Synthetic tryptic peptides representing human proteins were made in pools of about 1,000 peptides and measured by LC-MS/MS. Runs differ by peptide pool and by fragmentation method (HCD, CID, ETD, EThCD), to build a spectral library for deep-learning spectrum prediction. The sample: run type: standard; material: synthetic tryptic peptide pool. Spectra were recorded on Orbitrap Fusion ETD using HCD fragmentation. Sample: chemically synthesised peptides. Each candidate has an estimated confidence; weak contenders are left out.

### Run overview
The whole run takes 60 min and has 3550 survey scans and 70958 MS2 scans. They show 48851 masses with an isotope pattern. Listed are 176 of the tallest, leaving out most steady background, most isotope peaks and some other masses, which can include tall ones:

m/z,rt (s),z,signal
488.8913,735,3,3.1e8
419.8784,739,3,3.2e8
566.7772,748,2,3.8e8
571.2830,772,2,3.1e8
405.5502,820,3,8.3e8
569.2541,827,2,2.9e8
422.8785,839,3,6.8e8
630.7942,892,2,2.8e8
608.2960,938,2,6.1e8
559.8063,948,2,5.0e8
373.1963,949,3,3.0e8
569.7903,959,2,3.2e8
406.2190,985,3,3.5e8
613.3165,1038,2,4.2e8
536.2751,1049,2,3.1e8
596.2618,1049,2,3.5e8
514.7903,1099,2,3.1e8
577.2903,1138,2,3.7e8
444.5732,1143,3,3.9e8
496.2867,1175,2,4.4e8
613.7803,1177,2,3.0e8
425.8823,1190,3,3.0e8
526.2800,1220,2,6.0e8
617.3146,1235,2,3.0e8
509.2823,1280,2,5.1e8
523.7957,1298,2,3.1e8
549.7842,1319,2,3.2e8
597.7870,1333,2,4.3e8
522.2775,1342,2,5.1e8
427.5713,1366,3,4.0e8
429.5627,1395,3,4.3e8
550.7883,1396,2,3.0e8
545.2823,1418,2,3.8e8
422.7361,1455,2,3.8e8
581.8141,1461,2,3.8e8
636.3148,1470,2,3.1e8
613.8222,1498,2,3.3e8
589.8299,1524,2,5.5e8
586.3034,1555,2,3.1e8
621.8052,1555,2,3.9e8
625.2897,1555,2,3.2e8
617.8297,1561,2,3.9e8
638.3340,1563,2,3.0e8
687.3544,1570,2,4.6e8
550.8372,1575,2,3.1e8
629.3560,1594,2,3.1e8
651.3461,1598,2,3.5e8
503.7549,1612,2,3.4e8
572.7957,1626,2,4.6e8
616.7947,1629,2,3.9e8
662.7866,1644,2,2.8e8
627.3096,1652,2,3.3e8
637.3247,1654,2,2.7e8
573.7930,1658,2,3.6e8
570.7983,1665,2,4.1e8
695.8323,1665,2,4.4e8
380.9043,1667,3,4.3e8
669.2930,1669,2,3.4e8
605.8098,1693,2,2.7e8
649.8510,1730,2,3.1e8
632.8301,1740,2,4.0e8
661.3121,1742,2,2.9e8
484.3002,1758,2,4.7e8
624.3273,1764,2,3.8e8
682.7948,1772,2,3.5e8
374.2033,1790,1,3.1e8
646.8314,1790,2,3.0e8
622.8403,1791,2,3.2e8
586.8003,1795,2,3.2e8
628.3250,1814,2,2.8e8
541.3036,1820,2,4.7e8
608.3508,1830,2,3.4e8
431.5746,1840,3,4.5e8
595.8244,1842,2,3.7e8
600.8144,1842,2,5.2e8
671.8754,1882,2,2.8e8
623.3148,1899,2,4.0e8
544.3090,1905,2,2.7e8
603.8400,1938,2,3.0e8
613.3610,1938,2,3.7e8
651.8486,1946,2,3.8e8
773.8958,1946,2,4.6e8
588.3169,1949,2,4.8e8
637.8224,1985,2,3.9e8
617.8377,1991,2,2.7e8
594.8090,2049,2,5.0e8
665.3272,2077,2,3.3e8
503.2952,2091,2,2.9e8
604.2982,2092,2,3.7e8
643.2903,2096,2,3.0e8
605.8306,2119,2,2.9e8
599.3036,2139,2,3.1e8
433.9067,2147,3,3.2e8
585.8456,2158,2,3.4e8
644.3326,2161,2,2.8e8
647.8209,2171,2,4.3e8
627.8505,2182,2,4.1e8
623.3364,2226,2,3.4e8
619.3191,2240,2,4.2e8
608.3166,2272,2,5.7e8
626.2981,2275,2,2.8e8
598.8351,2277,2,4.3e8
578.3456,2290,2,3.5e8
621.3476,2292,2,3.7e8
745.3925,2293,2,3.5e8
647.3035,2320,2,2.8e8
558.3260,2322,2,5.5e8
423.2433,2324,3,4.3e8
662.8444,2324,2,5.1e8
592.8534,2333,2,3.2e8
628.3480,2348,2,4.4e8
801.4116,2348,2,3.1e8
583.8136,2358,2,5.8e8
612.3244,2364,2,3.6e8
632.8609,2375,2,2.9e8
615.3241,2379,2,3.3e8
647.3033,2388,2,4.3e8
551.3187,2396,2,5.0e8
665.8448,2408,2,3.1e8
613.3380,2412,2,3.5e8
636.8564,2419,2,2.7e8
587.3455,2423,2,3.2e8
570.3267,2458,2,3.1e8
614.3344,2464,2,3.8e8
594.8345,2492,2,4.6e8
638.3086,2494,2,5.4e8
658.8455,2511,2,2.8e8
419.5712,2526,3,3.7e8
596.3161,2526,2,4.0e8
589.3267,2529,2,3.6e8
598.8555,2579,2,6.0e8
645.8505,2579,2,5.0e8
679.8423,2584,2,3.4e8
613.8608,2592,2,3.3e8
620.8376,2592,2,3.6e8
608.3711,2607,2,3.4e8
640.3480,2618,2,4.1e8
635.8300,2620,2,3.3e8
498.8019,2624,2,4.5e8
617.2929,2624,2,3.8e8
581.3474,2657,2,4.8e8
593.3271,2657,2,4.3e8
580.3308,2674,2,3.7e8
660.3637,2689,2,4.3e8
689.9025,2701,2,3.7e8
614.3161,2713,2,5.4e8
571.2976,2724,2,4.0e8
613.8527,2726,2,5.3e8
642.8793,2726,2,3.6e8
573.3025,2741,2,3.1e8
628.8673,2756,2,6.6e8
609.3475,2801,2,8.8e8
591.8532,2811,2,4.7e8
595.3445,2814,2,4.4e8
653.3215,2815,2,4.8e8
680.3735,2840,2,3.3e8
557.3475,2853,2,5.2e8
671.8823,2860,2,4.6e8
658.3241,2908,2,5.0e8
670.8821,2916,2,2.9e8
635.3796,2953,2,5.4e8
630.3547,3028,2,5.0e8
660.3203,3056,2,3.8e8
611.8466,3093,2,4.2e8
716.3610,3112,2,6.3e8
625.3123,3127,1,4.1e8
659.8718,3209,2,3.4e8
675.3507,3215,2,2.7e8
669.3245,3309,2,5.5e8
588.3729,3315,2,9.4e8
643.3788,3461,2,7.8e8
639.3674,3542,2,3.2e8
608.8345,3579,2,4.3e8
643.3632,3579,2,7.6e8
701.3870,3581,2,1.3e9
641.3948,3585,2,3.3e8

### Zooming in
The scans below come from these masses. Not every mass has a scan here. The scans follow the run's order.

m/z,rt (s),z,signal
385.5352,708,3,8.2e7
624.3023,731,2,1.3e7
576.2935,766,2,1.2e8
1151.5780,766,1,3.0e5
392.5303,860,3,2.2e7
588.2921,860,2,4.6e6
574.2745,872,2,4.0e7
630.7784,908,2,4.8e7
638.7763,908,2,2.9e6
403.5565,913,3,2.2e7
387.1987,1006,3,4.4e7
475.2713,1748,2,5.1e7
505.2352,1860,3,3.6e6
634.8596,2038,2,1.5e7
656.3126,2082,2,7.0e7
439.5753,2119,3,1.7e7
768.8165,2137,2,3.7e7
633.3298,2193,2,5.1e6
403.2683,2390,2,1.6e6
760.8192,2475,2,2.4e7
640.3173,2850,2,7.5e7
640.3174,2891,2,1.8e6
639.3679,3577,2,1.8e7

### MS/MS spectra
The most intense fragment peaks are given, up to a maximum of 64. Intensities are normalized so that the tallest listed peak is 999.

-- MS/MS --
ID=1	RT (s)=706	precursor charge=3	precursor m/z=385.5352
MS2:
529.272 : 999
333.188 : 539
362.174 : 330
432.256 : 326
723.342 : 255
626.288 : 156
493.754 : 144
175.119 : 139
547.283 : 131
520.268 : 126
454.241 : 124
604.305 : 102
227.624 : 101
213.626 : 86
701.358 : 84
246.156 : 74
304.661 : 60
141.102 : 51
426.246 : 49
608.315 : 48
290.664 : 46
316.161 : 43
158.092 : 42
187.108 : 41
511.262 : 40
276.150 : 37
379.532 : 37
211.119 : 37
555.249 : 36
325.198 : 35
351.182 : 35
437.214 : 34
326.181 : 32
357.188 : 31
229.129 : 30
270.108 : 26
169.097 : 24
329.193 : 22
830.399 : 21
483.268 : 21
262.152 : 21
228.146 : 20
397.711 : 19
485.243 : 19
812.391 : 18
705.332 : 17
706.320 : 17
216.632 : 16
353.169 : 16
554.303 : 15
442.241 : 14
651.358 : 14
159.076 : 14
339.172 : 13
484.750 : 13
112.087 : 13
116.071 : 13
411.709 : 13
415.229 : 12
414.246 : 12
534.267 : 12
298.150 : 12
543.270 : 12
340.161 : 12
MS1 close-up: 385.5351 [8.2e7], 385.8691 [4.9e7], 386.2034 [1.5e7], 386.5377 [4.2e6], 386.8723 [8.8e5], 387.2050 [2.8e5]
Top hit: QVPEPGERSR
Assignment confidence: 0.98
Ions assigned:
- R-NH3 immonium, 112.087
- y1-NH3, 158.092
- y1, 175.119
- y2, 262.152
- b3, 325.198
- y6++, 351.182
- parent-H2O+++, 379.532
- b4-NH3, 437.214
- b4, 454.241
- y4-H2O, 529.272
- b5-NH3, 534.267
- y4, 547.283
- y5, 604.305
- b6, 608.315
- y6, 701.358
- y7-H2O, 812.391
- y7, 830.399

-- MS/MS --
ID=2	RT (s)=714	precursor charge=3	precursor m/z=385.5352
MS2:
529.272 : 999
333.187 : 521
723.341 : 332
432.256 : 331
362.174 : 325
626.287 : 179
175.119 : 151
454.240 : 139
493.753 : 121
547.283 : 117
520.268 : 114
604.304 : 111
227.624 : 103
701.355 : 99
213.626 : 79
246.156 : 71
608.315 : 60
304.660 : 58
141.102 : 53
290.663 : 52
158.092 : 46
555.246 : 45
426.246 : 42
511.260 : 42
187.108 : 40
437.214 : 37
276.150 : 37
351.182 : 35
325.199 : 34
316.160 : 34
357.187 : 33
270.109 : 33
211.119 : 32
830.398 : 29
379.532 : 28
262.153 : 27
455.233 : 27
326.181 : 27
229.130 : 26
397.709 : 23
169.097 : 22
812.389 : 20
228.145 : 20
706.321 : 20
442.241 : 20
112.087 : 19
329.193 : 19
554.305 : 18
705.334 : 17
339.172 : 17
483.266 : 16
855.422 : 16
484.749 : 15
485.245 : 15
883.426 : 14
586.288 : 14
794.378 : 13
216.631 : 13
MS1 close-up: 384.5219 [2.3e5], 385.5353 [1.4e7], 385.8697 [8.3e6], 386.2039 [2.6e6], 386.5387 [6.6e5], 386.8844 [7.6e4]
The same precursor as scan 1 and at about the same time. Shared peaks include scan 1's b6, y1, y2, y4, y5, y6, y6++ and y7.
Top hit: QVPEPGERSR
Assignment confidence: 0.98
Ions assigned:
- R-NH3 immonium, 112.087
- y1-NH3, 158.092
- y1, 175.119
- y2, 262.153
- b3, 325.199
- y6++, 351.182
- parent-H2O+++, 379.532
- b4-NH3, 437.214
- b4, 454.240
- y8-H2O++, 455.233
- y4-H2O, 529.272
- y4, 547.283
- y5-H2O, 586.288
- y5, 604.304
- b6, 608.315
- y6, 701.355
- y7-H2O, 812.389
- y7, 830.398

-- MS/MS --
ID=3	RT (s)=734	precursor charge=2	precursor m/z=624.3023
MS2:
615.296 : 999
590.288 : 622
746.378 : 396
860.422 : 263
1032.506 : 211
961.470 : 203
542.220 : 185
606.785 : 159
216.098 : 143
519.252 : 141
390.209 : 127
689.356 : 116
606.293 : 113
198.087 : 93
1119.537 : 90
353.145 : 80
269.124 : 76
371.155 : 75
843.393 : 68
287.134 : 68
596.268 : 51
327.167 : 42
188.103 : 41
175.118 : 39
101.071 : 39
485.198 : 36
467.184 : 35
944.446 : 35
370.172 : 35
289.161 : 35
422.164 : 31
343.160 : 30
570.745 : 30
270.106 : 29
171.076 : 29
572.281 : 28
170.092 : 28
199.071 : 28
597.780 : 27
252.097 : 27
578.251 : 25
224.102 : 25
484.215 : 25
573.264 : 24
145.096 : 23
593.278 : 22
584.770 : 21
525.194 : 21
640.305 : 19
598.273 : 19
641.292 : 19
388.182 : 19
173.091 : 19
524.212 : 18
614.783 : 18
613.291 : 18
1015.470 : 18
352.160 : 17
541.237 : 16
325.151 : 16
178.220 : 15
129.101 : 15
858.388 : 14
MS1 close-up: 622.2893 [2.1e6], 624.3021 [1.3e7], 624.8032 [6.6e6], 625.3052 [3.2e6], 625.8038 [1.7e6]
Top hit: QSATNGVAETNR
Assignment confidence: 0.99
Ions assigned:
- a1, 101.071
- internal AT-CO, 145.096
- internal AT, 173.091
- y1, 175.118
- a2, 188.103
- b2-H2O, 198.087
- b2-NH3, 199.071
- b2, 216.098
- b3-H2O, 269.124
- b3-NH3, 270.106
- b3, 287.134
- y2, 289.161
- b4-H2O, 370.172
- b4-NH3, 371.155
- b4, 388.182
- y3, 390.209
- b5-H2O, 484.215
- b5-NH3, 485.198
- y4, 519.252
- b6-H2O, 541.237
- b6-NH3, 542.220
- y5-H2O, 572.281
- y5-NH3, 573.264
- y5, 590.288
- parent-H2O++, 615.296
- b7-H2O, 640.305
- b7-NH3, 641.292
- y6, 689.356
- y7, 746.378
- y8-NH3, 843.393
- b9, 858.388
- y8, 860.422
- y9-NH3, 944.446
- y9, 961.470
- y10-NH3, 1015.470
- y10, 1032.506
- y11, 1119.537

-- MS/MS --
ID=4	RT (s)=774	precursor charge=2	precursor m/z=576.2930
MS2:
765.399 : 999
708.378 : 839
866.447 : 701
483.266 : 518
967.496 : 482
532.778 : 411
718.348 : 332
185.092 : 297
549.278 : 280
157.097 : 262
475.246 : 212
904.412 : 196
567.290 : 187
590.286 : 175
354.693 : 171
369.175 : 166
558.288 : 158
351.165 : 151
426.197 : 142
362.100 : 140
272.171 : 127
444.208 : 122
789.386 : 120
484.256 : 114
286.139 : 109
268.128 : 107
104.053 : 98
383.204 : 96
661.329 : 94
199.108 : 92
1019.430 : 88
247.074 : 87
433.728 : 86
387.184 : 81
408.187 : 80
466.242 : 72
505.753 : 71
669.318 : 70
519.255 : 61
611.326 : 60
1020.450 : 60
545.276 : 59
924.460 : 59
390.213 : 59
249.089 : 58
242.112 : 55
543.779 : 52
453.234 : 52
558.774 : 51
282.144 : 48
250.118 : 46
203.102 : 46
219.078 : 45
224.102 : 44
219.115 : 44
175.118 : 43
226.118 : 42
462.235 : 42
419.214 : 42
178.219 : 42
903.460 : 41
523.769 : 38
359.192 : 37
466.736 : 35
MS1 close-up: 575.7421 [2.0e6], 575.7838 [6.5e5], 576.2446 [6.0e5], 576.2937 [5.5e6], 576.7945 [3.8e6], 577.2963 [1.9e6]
Top hit: SPTTGPQPNPR
Assignment confidence: 0.99
Ions assigned:
- a2, 157.097
- y1, 175.118
- b2, 185.092
- internal PT, 199.108
- internal TT, 203.102
- internal PQ, 226.118
- b3-H2O, 268.128
- y2, 272.171
- b3, 286.139
- y6++, 354.693
- a4, 359.192
- b4-H2O, 369.175
- y7++, 383.204
- b4, 387.184
- b5-H2O, 426.197
- y8++, 433.728
- b5, 444.208
- y4-NH3, 466.242
- y9-H2O++, 475.246
- y4, 483.266
- y9++, 484.256
- y10-H2O++, 523.769
- y10++, 532.778
- parent-H2O++, 567.290
- y5, 611.326
- b7, 669.318
- y6, 708.378
- y7, 765.399
- y8, 866.447
- y9, 967.496

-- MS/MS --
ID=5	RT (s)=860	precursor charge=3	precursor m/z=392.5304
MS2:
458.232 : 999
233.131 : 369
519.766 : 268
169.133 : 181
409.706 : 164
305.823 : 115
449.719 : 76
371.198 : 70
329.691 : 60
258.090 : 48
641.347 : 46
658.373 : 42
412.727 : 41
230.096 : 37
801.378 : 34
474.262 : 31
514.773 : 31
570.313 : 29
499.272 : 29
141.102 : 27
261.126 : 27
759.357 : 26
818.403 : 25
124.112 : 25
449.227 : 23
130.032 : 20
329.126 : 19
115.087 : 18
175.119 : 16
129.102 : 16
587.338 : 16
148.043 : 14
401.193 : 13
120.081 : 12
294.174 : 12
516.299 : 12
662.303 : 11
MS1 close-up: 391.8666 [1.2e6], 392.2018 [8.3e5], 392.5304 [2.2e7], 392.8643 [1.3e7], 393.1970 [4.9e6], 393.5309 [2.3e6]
Top hit: M[+15.9949]LPC[+57.0215]AAGARGR
Assignment confidence: 0.99
Ions assigned:
- y1, 175.119
- internal PC[+57.0215]-CO, 230.096
- a2, 233.131
- internal PC[+57.0215], 258.090
- b2, 261.126
- y6++, 294.174
- y9+++, 305.823
- internal PC[+57.0215]A, 329.126
- y7++, 329.691
- parent-CH4SO+++, 371.198
- y8-NH3++, 401.193
- y8++, 409.706
- y9-NH3++, 449.719
- y9++, 458.232
- y5-NH3, 499.272
- y10++, 514.773
- y5, 516.299
- y6-NH3, 570.313
- y6, 587.338
- y7-NH3, 641.347
- y7, 658.373
- y8-NH3, 801.378
- y8, 818.403

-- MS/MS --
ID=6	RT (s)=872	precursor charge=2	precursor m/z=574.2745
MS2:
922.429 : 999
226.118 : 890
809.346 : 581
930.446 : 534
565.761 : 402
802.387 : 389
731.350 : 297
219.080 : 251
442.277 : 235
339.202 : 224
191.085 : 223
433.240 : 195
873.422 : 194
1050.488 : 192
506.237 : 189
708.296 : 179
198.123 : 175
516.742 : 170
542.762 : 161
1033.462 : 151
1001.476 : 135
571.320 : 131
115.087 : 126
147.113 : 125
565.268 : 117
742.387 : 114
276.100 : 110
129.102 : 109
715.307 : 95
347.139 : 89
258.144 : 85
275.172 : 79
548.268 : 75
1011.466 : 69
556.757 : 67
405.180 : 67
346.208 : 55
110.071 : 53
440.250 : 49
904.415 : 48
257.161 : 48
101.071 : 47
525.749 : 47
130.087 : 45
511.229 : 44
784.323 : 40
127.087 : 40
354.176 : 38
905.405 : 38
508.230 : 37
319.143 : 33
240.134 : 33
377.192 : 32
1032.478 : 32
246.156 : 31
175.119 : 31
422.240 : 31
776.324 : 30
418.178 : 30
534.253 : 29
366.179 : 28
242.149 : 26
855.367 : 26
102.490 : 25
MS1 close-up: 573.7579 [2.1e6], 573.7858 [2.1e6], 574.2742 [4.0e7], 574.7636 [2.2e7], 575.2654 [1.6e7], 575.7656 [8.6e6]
Top hit: PQLTC[+57.0215]DSAQK
Assignment confidence: 0.99
Ions assigned:
- Q immonium, 101.071
- y1-H2O, 129.102
- y1-NH3, 130.087
- y1, 147.113
- a2, 198.123
- b2, 226.118
- internal QL, 242.149
- y2-H2O, 257.161
- y2-NH3, 258.144
- y2, 275.172
- b3, 339.202
- y3, 346.208
- y7++, 405.180
- b4-H2O, 422.240
- y4, 433.240
- b4, 440.250
- y9-H2O++, 516.742
- y9++, 525.749
- y5, 548.268
- parent-H2O++, 565.268
- parent-NH3++, 565.761
- y6, 708.296
- b6, 715.307
- b7-H2O, 784.323
- y7, 809.346
- b8-H2O, 855.367
- y8-H2O, 904.415
- y8-NH3, 905.405
- y8, 922.429
- y9-H2O, 1032.478
- y9-NH3, 1033.462
- y9, 1050.488

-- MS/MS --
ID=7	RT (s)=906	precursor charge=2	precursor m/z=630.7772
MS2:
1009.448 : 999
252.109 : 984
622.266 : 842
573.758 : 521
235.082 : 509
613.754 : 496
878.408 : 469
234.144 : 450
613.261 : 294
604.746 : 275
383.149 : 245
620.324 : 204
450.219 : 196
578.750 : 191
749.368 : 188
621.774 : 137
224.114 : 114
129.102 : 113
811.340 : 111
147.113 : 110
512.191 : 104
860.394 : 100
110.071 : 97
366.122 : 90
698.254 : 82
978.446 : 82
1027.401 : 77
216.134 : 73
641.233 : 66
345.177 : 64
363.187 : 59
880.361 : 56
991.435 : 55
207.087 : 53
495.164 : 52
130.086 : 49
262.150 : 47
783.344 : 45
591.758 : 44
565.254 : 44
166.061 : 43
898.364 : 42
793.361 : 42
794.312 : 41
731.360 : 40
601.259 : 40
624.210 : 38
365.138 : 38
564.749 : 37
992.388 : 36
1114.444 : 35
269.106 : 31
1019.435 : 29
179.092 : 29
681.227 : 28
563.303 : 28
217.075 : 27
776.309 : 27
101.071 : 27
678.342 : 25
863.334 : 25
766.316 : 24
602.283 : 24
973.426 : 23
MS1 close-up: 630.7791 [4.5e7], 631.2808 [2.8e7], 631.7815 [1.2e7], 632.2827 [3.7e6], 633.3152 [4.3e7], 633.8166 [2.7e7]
Top hit: NHMEEGLSESK
Assignment confidence: 0.99
Ions assigned:
- H immonium, 110.071
- y1-H2O, 129.102
- y1-NH3, 130.086
- y1, 147.113
- y2-H2O, 216.134
- a2, 224.114
- y2, 234.144
- b2-NH3, 235.082
- b2, 252.109
- internal HM, 269.106
- y3-H2O, 345.177
- y3, 363.187
- b3-H2O, 365.138
- b3-NH3, 366.122
- b3, 383.149
- y4, 450.219
- b4-NH3, 495.164
- b4, 512.191
- y5, 563.303
- y10-H2O++, 564.749
- y10++, 573.758
- y6, 620.324
- parent-H2O++, 621.774
- parent-NH3++, 622.266
- b5-NH3, 624.210
- b5, 641.233
- b6-NH3, 681.227
- b6, 698.254
- y7-H2O, 731.360
- y7, 749.368
- a7, 783.344
- b7-NH3, 794.312
- b7, 811.340
- y8-H2O, 860.394
- y8, 878.408
- b8-H2O, 880.361
- b8, 898.364
- y9-H2O, 991.435
- y9, 1009.448
- b10, 1114.444
Probable second peptide in the scan: GPQGQDLSTDSR [z=2] - y2 262.150, y5 565.254, y6 678.342, y7 793.361, y9 978.446

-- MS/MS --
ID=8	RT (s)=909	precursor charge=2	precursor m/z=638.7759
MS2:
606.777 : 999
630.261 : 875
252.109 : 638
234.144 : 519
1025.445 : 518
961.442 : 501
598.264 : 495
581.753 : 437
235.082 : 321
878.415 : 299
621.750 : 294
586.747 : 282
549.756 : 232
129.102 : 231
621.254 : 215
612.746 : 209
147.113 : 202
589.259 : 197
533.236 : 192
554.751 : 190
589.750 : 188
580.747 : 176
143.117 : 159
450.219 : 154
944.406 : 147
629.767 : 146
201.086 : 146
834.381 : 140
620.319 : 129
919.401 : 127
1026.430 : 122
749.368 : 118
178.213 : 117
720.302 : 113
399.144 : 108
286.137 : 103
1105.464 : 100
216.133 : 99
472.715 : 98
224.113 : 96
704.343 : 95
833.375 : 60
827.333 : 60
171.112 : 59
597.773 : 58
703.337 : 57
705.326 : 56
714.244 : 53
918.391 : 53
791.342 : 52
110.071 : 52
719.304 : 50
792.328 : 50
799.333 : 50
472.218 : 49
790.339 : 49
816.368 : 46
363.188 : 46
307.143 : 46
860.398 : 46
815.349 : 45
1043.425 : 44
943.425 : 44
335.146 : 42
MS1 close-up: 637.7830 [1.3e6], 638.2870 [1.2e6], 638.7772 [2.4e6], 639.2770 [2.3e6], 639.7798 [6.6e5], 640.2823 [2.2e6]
Relative to scan 7, this peptide measures about 16.00 Da heavier. Shared peaks include scan 7's b2, y1, y2, y3, y4, y6, y7 and y8. Moved by the same mass, divided by the ion's charge: scan 7's b3 to 399.144, b6 to 714.244, b7 to 827.333, y9 to 1025.445, y10++ to 581.753.
Top hit: NHM[+15.9949]EEGLSESK
Assignment confidence: 0.99
Ions assigned:
- H immonium, 110.071
- y1-H2O, 129.102
- internal GL-CO, 143.117
- y1, 147.113
- internal GL, 171.112
- y2-H2O, 216.133
- a2, 224.113
- y2, 234.144
- b2-NH3, 235.082
- b2, 252.109
- b3-CH4SO, 335.146
- y3, 363.188
- b3, 399.144
- y4, 450.219
- y10-CH4SO++, 549.756
- y10++, 581.753
- parent-CH4SO++, 606.777
- y6, 620.319
- parent-H2O++, 629.767
- parent-NH3++, 630.261
- b6, 714.244
- y7, 749.368
- a7, 799.333
- b7, 827.333
- y8-H2O, 860.398
- y8, 878.415
- y9-CH4SO, 961.442
- y9, 1025.445

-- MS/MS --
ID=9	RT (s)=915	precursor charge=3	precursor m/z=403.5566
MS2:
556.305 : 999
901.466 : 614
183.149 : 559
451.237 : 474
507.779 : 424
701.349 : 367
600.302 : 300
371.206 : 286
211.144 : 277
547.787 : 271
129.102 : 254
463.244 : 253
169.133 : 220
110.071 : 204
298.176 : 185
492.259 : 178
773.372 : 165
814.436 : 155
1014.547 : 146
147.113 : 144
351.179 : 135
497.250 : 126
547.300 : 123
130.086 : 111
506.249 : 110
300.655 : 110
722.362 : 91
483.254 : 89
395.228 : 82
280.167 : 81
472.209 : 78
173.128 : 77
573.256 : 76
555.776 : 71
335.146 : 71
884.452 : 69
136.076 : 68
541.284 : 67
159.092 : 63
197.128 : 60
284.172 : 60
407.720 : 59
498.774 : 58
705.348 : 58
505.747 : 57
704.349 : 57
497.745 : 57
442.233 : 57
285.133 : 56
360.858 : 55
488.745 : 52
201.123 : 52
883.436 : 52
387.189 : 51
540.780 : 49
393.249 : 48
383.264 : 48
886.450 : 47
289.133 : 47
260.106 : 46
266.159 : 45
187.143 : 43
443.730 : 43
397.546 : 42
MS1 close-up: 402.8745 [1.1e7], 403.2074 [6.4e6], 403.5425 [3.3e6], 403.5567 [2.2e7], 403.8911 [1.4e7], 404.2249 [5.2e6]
Top hit: PPLSITHC[+57.0215]RK
Assignment confidence: 0.99
Ions assigned:
- H immonium, 110.071
- y1-H2O, 129.102
- y1-NH3, 130.086
- y1, 147.113
- internal LS-CO, 173.128
- internal PL-CO, 183.149
- internal LS, 201.123
- internal PL, 211.144
- internal PLS-H2O, 280.167
- internal PLS, 298.176
- y4++, 300.655
- y5++, 351.179
- y9+++, 371.206
- b4, 395.228
- y6++, 407.720
- y7-H2O++, 442.233
- y7++, 451.237
- y3, 463.244
- y8-H2O++, 498.774
- y8++, 507.779
- y9-H2O++, 547.300
- y9-NH3++, 547.787
- y9++, 556.305
- y4, 600.302
- y5, 701.349
- y6, 814.436
- y7, 901.466
- y8, 1014.547

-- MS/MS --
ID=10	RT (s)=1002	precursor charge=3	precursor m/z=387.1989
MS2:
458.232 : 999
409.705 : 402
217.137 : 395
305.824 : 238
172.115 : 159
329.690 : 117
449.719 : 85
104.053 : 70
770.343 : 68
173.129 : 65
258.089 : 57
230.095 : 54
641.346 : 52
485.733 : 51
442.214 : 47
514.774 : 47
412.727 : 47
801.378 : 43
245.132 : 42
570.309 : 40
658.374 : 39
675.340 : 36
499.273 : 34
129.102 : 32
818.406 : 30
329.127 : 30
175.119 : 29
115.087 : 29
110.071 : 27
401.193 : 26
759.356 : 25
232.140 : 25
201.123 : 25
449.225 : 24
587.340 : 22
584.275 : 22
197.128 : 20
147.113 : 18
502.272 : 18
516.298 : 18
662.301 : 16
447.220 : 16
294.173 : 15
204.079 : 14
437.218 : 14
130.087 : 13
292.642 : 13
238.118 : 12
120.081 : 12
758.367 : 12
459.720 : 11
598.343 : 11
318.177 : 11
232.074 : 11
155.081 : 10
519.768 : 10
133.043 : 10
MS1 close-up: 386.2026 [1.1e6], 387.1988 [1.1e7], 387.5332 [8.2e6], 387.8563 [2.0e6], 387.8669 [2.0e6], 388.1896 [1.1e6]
Compared with scan 5, the neutral mass is about 15.99 Da lighter. The peaks in common include that scan's y6++, y7, y7++, y8, y8++, y9++, y9+++ and y10++. Shifted by that mass: that scan's b2 to 245.132.
Top hit: MLPC[+57.0215]AAGARGR
Assignment confidence: 0.99
Ions assigned:
- M immonium, 104.053
- C(cam) immonium, 133.043
- y1, 175.119
- internal C[+57.0215]A-CO, 204.079
- a2, 217.137
- internal PC[+57.0215]-CO, 230.095
- internal C[+57.0215]A, 232.074
- y2, 232.140
- b2, 245.132
- internal PC[+57.0215], 258.089
- y6++, 294.173
- y9+++, 305.824
- internal PC[+57.0215]A, 329.127
- y7++, 329.690
- y8-NH3++, 401.193
- y8++, 409.705
- internal LPC[+57.0215]A, 442.214
- y9-NH3++, 449.719
- y9++, 458.232
- y5-NH3, 499.273
- y10++, 514.774
- y5, 516.298
- y6-NH3, 570.309
- y6, 587.340
- y7-NH3, 641.346
- y7, 658.374
- y8-NH3, 801.378
- y8, 818.406

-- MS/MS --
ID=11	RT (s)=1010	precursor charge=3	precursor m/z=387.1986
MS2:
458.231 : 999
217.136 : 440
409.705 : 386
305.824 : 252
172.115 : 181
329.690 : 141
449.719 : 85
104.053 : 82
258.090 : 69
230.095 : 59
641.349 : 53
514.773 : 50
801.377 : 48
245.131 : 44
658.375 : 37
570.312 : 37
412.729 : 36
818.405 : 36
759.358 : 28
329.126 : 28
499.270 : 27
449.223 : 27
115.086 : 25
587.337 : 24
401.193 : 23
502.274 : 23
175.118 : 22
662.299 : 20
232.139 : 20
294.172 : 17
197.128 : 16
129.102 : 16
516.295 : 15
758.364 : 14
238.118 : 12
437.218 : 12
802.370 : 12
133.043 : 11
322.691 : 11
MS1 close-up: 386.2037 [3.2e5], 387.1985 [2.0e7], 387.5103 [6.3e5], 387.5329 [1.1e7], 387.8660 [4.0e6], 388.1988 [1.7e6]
The same precursor as scan 10 and at about the same time. Recurring here: scan 10's y6++, y7, y7++, y8, y8++, y9++, y9+++ and y10++.
Top hit: MLPC[+57.0215]AAGARGR
Assignment confidence: 0.99
Ions assigned:
- M immonium, 104.053
- C(cam) immonium, 133.043
- y1, 175.118
- a2, 217.136
- internal PC[+57.0215]-CO, 230.095
- y2, 232.139
- b2, 245.131
- internal PC[+57.0215], 258.090
- y6++, 294.172
- y9+++, 305.824
- internal PC[+57.0215]A, 329.126
- y7++, 329.690
- y8-NH3++, 401.193
- y8++, 409.705
- y9-NH3++, 449.719
- y9++, 458.231
- y5-NH3, 499.270
- y10++, 514.773
- y5, 516.295
- y6-NH3, 570.312
- y6, 587.337
- y7-NH3, 641.349
- y7, 658.375
- y8-NH3, 801.377
- y8-NH3 M+1, 802.370
- y8, 818.405

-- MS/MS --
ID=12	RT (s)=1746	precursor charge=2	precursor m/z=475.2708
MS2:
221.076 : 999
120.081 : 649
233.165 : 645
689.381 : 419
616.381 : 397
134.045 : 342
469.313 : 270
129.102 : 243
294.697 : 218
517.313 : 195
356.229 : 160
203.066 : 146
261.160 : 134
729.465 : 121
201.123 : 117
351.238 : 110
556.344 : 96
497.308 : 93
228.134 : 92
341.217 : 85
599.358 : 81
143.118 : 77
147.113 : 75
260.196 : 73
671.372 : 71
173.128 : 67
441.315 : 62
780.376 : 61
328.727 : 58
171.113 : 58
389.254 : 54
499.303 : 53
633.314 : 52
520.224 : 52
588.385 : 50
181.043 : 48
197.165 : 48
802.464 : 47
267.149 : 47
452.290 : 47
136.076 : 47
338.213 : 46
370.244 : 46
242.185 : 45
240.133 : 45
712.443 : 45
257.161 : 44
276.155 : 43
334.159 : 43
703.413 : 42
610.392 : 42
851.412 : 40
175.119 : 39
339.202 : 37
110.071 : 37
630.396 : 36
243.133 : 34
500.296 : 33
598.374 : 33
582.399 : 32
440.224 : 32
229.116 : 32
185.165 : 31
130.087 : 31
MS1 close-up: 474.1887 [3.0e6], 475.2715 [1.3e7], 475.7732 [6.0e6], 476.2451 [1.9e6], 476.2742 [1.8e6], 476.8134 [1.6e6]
Top hit: FIKQVLSD
Assignment confidence: 0.99
Ions assigned:
- F immonium, 120.081
- y1, 134.045
- internal LS-CO, 173.128
- internal LS, 201.123
- y2-H2O, 203.066
- y2, 221.076
- internal QV, 228.134
- a2, 233.165
- internal IK, 242.185
- internal KQ, 257.161
- b2, 261.160
- y3, 334.159
- internal QVL, 341.217
- b6-H2O++, 356.229
- internal IKQ, 370.244
- b3, 389.254
- internal IKQV, 469.313
- b4-H2O, 499.303
- b4, 517.313
- a5, 588.385
- b5-H2O, 598.374
- b5-NH3, 599.358
- b5, 616.381
- y6-H2O, 671.372
- y6, 689.381
- b6-NH3, 712.443
- b6, 729.465
- y7, 802.464

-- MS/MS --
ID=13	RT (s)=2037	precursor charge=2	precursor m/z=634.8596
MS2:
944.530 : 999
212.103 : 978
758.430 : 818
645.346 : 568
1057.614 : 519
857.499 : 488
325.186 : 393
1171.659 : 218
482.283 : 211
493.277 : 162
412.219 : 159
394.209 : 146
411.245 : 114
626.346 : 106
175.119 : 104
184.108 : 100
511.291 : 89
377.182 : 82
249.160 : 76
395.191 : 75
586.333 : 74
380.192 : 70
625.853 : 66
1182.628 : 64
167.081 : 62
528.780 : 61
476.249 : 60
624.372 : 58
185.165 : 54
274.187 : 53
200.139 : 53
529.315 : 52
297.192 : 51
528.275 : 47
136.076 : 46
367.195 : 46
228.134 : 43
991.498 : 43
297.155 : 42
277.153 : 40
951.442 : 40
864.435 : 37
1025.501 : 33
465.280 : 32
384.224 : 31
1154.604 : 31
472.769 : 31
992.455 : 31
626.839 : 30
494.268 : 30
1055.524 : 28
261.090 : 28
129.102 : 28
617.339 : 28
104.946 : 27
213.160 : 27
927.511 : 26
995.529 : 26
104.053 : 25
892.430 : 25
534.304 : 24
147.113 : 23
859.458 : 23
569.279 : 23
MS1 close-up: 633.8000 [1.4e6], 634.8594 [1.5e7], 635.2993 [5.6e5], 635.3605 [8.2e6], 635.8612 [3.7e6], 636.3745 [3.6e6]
Top hit: PNLSVIYAHVR
Assignment confidence: 0.99
Ions assigned:
- Y immonium, 136.076
- y1, 175.119
- a2, 184.108
- internal VI-CO, 185.165
- internal NL-CO, 200.139
- b2, 212.103
- internal VI, 213.160
- internal NL, 228.134
- internal IY-CO, 249.160
- y2, 274.187
- internal IY, 277.153
- a3, 297.192
- b3, 325.186
- a4, 384.224
- b4-H2O, 394.209
- b4-NH3, 395.191
- y3, 411.245
- b4, 412.219
- y8++, 472.769
- y4, 482.283
- b5-H2O, 493.277
- b5, 511.291
- y9++, 529.315
- y10++, 586.333
- b6, 624.372
- parent-H2O++, 625.853
- parent-NH3++, 626.346
- parent-NH3++ M+1, 626.839
- y5, 645.346
- y6, 758.430
- y7, 857.499
- y8-NH3, 927.511
- y8, 944.530
- b9, 995.529
- y9, 1057.614
- y10, 1171.659

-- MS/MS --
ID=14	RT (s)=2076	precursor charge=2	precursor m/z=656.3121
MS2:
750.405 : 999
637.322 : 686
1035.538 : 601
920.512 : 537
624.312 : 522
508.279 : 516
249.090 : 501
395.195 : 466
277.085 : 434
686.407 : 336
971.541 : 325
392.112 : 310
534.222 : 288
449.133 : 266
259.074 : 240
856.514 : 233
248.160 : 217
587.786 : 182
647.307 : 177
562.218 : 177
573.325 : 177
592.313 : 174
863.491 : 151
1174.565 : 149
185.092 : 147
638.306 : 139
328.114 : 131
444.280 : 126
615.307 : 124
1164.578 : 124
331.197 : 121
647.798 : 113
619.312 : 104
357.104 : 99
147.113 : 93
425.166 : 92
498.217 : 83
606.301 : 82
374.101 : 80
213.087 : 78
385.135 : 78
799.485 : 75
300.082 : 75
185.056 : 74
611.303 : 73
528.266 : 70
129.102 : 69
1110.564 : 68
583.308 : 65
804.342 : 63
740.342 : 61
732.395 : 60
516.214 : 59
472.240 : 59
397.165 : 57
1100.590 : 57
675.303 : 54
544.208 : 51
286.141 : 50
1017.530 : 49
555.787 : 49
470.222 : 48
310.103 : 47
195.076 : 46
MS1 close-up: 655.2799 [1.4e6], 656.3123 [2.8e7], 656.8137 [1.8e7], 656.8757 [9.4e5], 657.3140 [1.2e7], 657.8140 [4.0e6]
Top hit: M[+15.9949]EDGLLEIM[+15.9949]TK
Assignment confidence: 0.99
Ions assigned:
- y1-H2O, 129.102
- y1, 147.113
- b2-CH4SO, 213.087
- y2, 248.160
- a2, 249.090
- b2-H2O, 259.074
- b2, 277.085
- internal DGL, 286.141
- b3-CH4SO, 328.114
- y3-CH4SO, 331.197
- b3-H2O, 374.101
- b4-CH4SO, 385.135
- b3, 392.112
- y3, 395.195
- y4-CH4SO, 444.280
- b4, 449.133
- b5-CH4SO, 498.217
- y4, 508.279
- a5, 534.222
- b5-H2O, 544.208
- b5, 562.218
- y5-CH4SO, 573.325
- b6-CH4SO, 611.303
- y5-H2O, 619.312
- parent-CH4SO++, 624.312
- y5, 637.322
- parent-H2O++, 647.307
- parent-NH3++, 647.798
- b6, 675.303
- y6-CH4SO, 686.407
- y6-H2O, 732.395
- b7-CH4SO, 740.342
- y6, 750.405
- y7-CH4SO, 799.485
- b7, 804.342
- y8-CH4SO, 856.514
- y7, 863.491
- y8, 920.512
- y9-CH4SO, 971.541
- y9-H2O, 1017.530
- y9, 1035.538
- y10-CH4SO, 1100.590
- y10, 1164.578

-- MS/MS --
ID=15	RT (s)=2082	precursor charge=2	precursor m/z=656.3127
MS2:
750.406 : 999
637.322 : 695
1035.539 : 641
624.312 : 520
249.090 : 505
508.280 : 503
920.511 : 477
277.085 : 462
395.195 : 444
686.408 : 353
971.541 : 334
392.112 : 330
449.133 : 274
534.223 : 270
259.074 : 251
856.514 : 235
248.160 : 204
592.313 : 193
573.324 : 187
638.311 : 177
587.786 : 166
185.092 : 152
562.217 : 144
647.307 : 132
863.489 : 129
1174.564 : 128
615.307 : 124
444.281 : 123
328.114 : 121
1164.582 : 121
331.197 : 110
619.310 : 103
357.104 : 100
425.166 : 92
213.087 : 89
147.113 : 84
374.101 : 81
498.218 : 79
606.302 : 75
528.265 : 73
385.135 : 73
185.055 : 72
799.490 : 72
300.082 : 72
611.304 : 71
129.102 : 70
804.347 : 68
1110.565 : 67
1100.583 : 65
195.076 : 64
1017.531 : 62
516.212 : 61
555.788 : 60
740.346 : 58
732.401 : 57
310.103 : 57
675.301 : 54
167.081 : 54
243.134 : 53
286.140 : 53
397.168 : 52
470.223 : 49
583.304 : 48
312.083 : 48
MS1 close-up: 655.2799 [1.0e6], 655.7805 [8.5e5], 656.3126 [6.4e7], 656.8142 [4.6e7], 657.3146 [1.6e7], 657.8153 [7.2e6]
The same precursor as scan 14 and at about the same time. Shared peaks include scan 14's y3, y4, y5, y6, y7, y8, y9 and y10.
Top hit: M[+15.9949]EDGLLEIM[+15.9949]TK
Assignment confidence: 0.99
Ions assigned:
- y1-H2O, 129.102
- y1, 147.113
- b2-CH4SO, 213.087
- internal LE, 243.134
- y2, 248.160
- a2, 249.090
- b2-H2O, 259.074
- b2, 277.085
- internal DGL, 286.140
- b3-CH4SO, 328.114
- y3-CH4SO, 331.197
- b3-H2O, 374.101
- b4-CH4SO, 385.135
- b3, 392.112
- y3, 395.195
- y4-CH4SO, 444.281
- b4, 449.133
- b5-CH4SO, 498.218
- y4, 508.280
- a5, 534.223
- b5, 562.217
- y5-CH4SO, 573.324
- b6-CH4SO, 611.304
- y5-H2O, 619.310
- parent-CH4SO++, 624.312
- y5, 637.322
- parent-H2O++, 647.307
- b6, 675.301
- y6-CH4SO, 686.408
- y6-H2O, 732.401
- b7-CH4SO, 740.346
- y6, 750.406
- y7-CH4SO, 799.490
- b7, 804.347
- y8-CH4SO, 856.514
- y7, 863.489
- y8, 920.511
- y9-CH4SO, 971.541
- y9-H2O, 1017.531
- y9, 1035.539
- y10-CH4SO, 1100.583
- y10, 1164.582

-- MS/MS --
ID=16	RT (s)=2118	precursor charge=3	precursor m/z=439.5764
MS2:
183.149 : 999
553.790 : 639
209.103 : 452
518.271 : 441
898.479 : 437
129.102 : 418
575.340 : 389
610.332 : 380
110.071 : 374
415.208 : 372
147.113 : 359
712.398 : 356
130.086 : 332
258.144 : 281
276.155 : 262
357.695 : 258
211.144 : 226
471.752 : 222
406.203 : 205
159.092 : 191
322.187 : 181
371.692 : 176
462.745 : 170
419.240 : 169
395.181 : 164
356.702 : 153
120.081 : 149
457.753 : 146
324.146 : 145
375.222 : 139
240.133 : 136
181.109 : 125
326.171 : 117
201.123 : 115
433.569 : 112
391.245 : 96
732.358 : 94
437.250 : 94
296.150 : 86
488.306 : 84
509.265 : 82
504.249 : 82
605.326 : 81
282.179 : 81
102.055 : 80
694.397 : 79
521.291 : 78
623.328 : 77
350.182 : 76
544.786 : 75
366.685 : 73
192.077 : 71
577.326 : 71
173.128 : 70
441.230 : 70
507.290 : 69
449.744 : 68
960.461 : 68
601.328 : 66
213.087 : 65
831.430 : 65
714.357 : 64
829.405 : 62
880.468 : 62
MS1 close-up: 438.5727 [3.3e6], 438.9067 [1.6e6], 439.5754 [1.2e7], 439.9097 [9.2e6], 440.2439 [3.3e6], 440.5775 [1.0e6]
Top hit: PIAHWHSLVEK
Assignment confidence: 0.99
Ions assigned:
- E immonium, 102.055
- H immonium, 110.071
- y1-H2O, 129.102
- y1-NH3, 130.086
- y1, 147.113
- W immonium, 159.092
- internal SL-CO, 173.128
- internal AH-CO, 181.109
- a2, 183.149
- internal SL, 201.123
- internal AH, 209.103
- b2, 211.144
- y2-H2O, 258.144
- y2, 276.155
- b3, 282.179
- internal HW-CO, 296.150
- internal IAH, 322.187
- internal HW, 324.146
- y6++, 356.702
- b6++, 371.692
- y3, 375.222
- a4, 391.245
- internal AHW, 395.181
- b7-H2O++, 406.203
- b7++, 415.208
- b4, 419.240
- parent-H2O+++, 433.569
- internal HSLV, 437.250
- y7-NH3++, 441.230
- y7++, 449.744
- b8-H2O++, 462.745
- b8++, 471.752
- y4, 488.306
- y8-H2O++, 509.265
- y8++, 518.271
- y9-H2O++, 544.786
- y9++, 553.790
- y5, 575.340
- y10-H2O++, 601.328
- y10++, 610.332
- y6, 712.398
- b7, 829.405
- y7-H2O, 880.468
- y7, 898.479

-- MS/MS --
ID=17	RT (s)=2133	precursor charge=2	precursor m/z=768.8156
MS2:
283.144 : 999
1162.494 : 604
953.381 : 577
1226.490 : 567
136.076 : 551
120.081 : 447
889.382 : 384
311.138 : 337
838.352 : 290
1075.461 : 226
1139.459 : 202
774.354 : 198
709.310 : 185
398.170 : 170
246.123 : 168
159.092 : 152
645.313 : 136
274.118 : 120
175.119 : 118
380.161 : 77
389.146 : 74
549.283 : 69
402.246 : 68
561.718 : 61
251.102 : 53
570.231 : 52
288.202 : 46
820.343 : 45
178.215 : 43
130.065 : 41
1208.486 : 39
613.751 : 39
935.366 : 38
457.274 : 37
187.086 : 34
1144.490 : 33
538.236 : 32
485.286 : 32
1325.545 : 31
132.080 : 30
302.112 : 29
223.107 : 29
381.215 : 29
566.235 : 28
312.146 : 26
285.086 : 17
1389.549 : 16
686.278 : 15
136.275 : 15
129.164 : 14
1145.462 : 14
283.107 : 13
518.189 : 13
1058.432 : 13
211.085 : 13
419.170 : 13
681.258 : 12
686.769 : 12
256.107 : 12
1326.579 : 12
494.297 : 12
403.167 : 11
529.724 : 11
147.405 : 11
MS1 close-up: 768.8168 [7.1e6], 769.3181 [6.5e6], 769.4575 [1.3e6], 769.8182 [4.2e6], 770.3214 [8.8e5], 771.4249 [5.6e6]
Top hit: FYSWDEC[+57.0215]M[+15.9949]NLR
Assignment confidence: 0.99
Ions assigned:
- F immonium, 120.081
- Y immonium, 136.076
- W immonium, 159.092
- y1, 175.119
- internal YS-CO, 223.107
- internal SW-CO, 246.123
- internal YS, 251.102
- internal SW-H2O, 256.107
- internal SW, 274.118
- a2, 283.144
- y2, 288.202
- internal WD, 302.112
- b2, 311.138
- b2 M+1, 312.146
- b3-H2O, 380.161
- internal SWD, 389.146
- b3, 398.170
- y3, 402.246
- y4-CH4SO, 485.286
- internal SWDE, 518.189
- y8-CH4SO++, 538.236
- y4, 549.283
- y8-NH3++, 561.718
- b4-H2O, 566.235
- y8++, 570.231
- y9++, 613.751
- y5-CH4SO, 645.313
- b5-H2O, 681.258
- y10-H2O++, 686.278
- y10-NH3++, 686.769
- y5, 709.310
- y6-CH4SO, 774.354
- y6-H2O, 820.343
- y6, 838.352
- y7-CH4SO, 889.382
- y7-H2O, 935.366
- y7, 953.381
- y8-CH4SO, 1075.461
- y8, 1139.459
- y9-CH4SO, 1162.494
- y9-H2O, 1208.486
- y9, 1226.490
- y10-CH4SO, 1325.545
- y10, 1389.549

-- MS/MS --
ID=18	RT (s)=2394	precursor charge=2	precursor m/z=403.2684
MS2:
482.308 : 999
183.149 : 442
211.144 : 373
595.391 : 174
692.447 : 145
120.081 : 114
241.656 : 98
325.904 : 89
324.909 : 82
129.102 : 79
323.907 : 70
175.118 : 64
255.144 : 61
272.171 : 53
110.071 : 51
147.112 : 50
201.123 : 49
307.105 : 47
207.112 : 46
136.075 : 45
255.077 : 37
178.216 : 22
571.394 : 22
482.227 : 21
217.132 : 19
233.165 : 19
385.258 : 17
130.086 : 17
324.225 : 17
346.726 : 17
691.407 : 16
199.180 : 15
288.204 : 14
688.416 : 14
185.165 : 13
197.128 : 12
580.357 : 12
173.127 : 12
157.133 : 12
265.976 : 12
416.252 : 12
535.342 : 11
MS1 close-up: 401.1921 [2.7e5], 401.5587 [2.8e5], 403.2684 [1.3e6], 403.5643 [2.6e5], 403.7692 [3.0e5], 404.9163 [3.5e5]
Top hit: LPLPPRL
Assignment confidence: 0.90
Close rivals: LLPPPLR, probability 0.05
More than one sequence is compatible with the scan.
Ions assigned (best match):
- a2, 183.149
- b2, 211.144
- y4++, 241.656
- y2, 288.204
- b3, 324.225
- y6++, 346.726
- y3, 385.258
- y4, 482.308
- y5, 595.391
- y6, 692.447

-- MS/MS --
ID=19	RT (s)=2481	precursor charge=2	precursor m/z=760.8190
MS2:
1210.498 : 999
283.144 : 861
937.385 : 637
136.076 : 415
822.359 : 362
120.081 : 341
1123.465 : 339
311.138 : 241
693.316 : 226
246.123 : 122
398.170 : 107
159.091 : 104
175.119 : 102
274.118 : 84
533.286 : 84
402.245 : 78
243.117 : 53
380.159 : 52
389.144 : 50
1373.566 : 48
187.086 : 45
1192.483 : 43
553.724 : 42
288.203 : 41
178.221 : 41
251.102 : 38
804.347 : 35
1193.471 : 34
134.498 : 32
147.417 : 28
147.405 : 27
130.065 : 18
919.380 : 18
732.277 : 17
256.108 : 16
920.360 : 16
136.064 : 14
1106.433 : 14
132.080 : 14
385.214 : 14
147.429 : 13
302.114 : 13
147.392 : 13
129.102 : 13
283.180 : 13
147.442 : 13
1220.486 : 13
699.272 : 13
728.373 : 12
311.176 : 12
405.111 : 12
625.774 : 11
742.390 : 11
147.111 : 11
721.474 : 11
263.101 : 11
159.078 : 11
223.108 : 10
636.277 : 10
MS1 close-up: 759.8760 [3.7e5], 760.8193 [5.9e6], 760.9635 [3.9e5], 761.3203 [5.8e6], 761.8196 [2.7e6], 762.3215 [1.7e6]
Against scan 17, the neutral mass is about 15.99 Da lighter. The peaks in common include that scan's b2, b3, y1, y2 and y3. Moved by the same mass: scan 17's y4 to 533.286, y5 to 693.316, y6 to 822.359, y7 to 937.385, y8 to 1123.465.
Top hit: FYSWDEC[+57.0215]MNLR
Assignment confidence: 0.99
Ions assigned:
- F immonium, 120.081
- Y immonium, 136.076
- W immonium, 159.091
- y1, 175.119
- internal YS-CO, 223.108
- internal SW-CO, 246.123
- internal YS, 251.102
- internal SW-H2O, 256.108
- internal SW, 274.118
- a2, 283.144
- y2, 288.203
- internal WD, 302.114
- b2, 311.138
- b3-H2O, 380.159
- internal SWD, 389.144
- b3, 398.170
- y3, 402.245
- internal DEC[+57.0215], 405.111
- y4, 533.286
- y8-NH3++, 553.724
- y5, 693.316
- b5, 699.272
- y6-H2O, 804.347
- y6, 822.359
- y7-H2O, 919.380
- y7-NH3, 920.360
- y7, 937.385
- y8-NH3, 1106.433
- y8, 1123.465
- y9-H2O, 1192.483
- y9-NH3, 1193.471
- y9, 1210.498
- y10, 1373.566

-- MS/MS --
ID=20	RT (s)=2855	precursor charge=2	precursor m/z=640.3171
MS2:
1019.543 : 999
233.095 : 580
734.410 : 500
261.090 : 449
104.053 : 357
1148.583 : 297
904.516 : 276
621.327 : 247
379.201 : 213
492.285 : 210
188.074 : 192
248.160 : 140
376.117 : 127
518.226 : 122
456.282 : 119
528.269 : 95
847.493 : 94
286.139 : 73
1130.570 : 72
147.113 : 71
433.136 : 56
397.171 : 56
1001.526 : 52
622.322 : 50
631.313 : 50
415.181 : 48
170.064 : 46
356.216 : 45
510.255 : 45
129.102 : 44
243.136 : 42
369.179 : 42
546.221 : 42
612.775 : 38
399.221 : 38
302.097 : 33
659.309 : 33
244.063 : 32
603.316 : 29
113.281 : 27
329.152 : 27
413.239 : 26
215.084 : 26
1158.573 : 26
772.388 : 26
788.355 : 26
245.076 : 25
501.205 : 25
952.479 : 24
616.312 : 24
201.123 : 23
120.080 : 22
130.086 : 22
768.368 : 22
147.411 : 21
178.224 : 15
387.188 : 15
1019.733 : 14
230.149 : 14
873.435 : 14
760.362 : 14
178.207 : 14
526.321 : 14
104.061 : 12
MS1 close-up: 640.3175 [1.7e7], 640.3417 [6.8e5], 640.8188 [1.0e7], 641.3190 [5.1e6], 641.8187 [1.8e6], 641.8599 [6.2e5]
Top hit: MEDGLLEIMTK
Assignment confidence: 0.99
Ions assigned:
- M immonium, 104.053
- y1-H2O, 129.102
- y1-NH3, 130.086
- y1, 147.113
- y2-H2O, 230.149
- a2, 233.095
- internal LE, 243.136
- internal ED, 245.076
- y2, 248.160
- b2, 261.090
- internal DGL, 286.139
- internal EDG, 302.097
- internal LLE, 356.216
- b3, 376.117
- y3, 379.201
- internal DGLL, 399.221
- internal GLLE, 413.239
- internal EDGL, 415.181
- b4, 433.136
- y4, 492.285
- a5, 518.226
- b5, 546.221
- y5-H2O, 603.316
- y5, 621.327
- y5 M+1, 622.322
- parent-H2O++, 631.313
- b6, 659.309
- y6, 734.410
- a7, 760.362
- b7, 788.355
- y7, 847.493
- y8, 904.516
- y9-H2O, 1001.526
- y9, 1019.543
- y10-H2O, 1130.570
- y10, 1148.583

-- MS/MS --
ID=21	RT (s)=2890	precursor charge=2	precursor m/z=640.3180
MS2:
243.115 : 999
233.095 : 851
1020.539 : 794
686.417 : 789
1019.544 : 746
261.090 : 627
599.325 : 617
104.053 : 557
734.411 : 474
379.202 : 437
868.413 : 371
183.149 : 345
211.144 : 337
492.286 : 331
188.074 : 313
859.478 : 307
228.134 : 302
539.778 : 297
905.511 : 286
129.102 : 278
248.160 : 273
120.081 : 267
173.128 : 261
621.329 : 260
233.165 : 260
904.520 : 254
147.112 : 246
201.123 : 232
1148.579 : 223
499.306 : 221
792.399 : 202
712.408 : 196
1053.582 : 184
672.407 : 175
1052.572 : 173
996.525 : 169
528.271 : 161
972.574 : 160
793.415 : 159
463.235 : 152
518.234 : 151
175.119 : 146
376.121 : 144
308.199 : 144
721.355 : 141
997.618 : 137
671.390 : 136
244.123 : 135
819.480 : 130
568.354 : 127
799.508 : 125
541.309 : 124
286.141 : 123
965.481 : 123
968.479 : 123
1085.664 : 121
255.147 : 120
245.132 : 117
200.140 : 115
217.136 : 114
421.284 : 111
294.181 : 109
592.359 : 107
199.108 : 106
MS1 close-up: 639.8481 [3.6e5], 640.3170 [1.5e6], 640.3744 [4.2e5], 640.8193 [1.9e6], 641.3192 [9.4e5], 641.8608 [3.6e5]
The same precursor as scan 20. Shared peaks include scan 20's y2, y3, y4, y5, y6, y8, y9 and y10.
Top hit: MEDGLLEIMTK
Assignment confidence: 0.99
Ions assigned:
- M immonium, 104.053
- y1-H2O, 129.102
- y1, 147.112
- a2, 233.095
- y2, 248.160
- b2, 261.090
- internal DGL, 286.141
- b3, 376.121
- y3, 379.202
- y4, 492.286
- y5, 621.329
- y6, 734.411
- y8, 904.520
- y8 M+1, 905.511
- y9, 1019.544
- y9 M+1, 1020.539
- y10, 1148.579

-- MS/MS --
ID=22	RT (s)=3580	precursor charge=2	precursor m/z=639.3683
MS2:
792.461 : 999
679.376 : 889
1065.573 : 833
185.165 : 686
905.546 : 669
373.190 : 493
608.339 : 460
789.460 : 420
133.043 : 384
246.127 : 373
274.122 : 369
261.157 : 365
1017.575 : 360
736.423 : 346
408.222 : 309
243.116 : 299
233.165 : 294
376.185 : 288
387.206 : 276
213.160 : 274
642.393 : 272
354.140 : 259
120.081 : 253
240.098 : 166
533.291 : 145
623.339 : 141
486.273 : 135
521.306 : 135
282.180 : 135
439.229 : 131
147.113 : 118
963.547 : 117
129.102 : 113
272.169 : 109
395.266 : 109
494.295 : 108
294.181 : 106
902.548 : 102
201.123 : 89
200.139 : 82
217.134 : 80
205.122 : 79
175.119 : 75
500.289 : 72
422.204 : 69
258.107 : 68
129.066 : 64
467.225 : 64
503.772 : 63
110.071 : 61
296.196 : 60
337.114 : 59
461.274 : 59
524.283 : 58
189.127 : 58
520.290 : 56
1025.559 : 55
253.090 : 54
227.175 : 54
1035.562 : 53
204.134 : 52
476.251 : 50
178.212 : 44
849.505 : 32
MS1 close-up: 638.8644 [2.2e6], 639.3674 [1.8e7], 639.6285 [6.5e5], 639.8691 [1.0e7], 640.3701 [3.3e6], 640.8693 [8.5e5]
Top hit: VLC[+57.0215]LLASLFGGK
Assignment confidence: 0.99
Ions assigned:
- F immonium, 120.081
- y1-H2O, 129.102
- C(cam) immonium, 133.043
- y1, 147.113
- a2, 185.165
- internal SL, 201.123
- y2, 204.134
- b2, 213.160
- internal LL, 227.175
- internal LC[+57.0215]-CO, 246.127
- y3, 261.157
- internal LC[+57.0215], 274.122
- b3, 373.190
- internal LC[+57.0215]L, 387.206
- y4, 408.222
- b4, 486.273
- internal LC[+57.0215]LL, 500.289
- y5, 521.306
- y10-H2O++, 524.283
- y10++, 533.291
- y6, 608.339
- y7, 679.376
- y8, 792.461
- y9, 905.546
- b9, 1017.575
- y10, 1065.573

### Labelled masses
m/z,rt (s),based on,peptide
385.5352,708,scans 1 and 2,QVPEPGERSR
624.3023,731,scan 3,QSATNGVAETNR
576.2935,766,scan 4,SPTTGPQPNPR
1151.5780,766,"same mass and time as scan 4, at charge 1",SPTTGPQPNPR
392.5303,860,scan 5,M[+15.9949]LPC[+57.0215]AAGARGR
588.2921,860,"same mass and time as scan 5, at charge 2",M[+15.9949]LPC[+57.0215]AAGARGR
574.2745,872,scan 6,PQLTC[+57.0215]DSAQK
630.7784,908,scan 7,NHMEEGLSESK
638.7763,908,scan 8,NHM[+15.9949]EEGLSESK
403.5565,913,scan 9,PPLSITHC[+57.0215]RK
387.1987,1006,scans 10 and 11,MLPC[+57.0215]AAGARGR
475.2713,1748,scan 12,FIKQVLSD
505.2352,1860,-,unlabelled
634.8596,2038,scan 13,PNLSVIYAHVR
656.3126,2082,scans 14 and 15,M[+15.9949]EDGLLEIM[+15.9949]TK
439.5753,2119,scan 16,PIAHWHSLVEK
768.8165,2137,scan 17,FYSWDEC[+57.0215]M[+15.9949]NLR
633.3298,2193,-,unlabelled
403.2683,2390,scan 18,LPLPPRL
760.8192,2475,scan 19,FYSWDEC[+57.0215]MNLR
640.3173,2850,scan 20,MEDGLLEIMTK
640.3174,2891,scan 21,MEDGLLEIMTK
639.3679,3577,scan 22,VLC[+57.0215]LLASLFGGK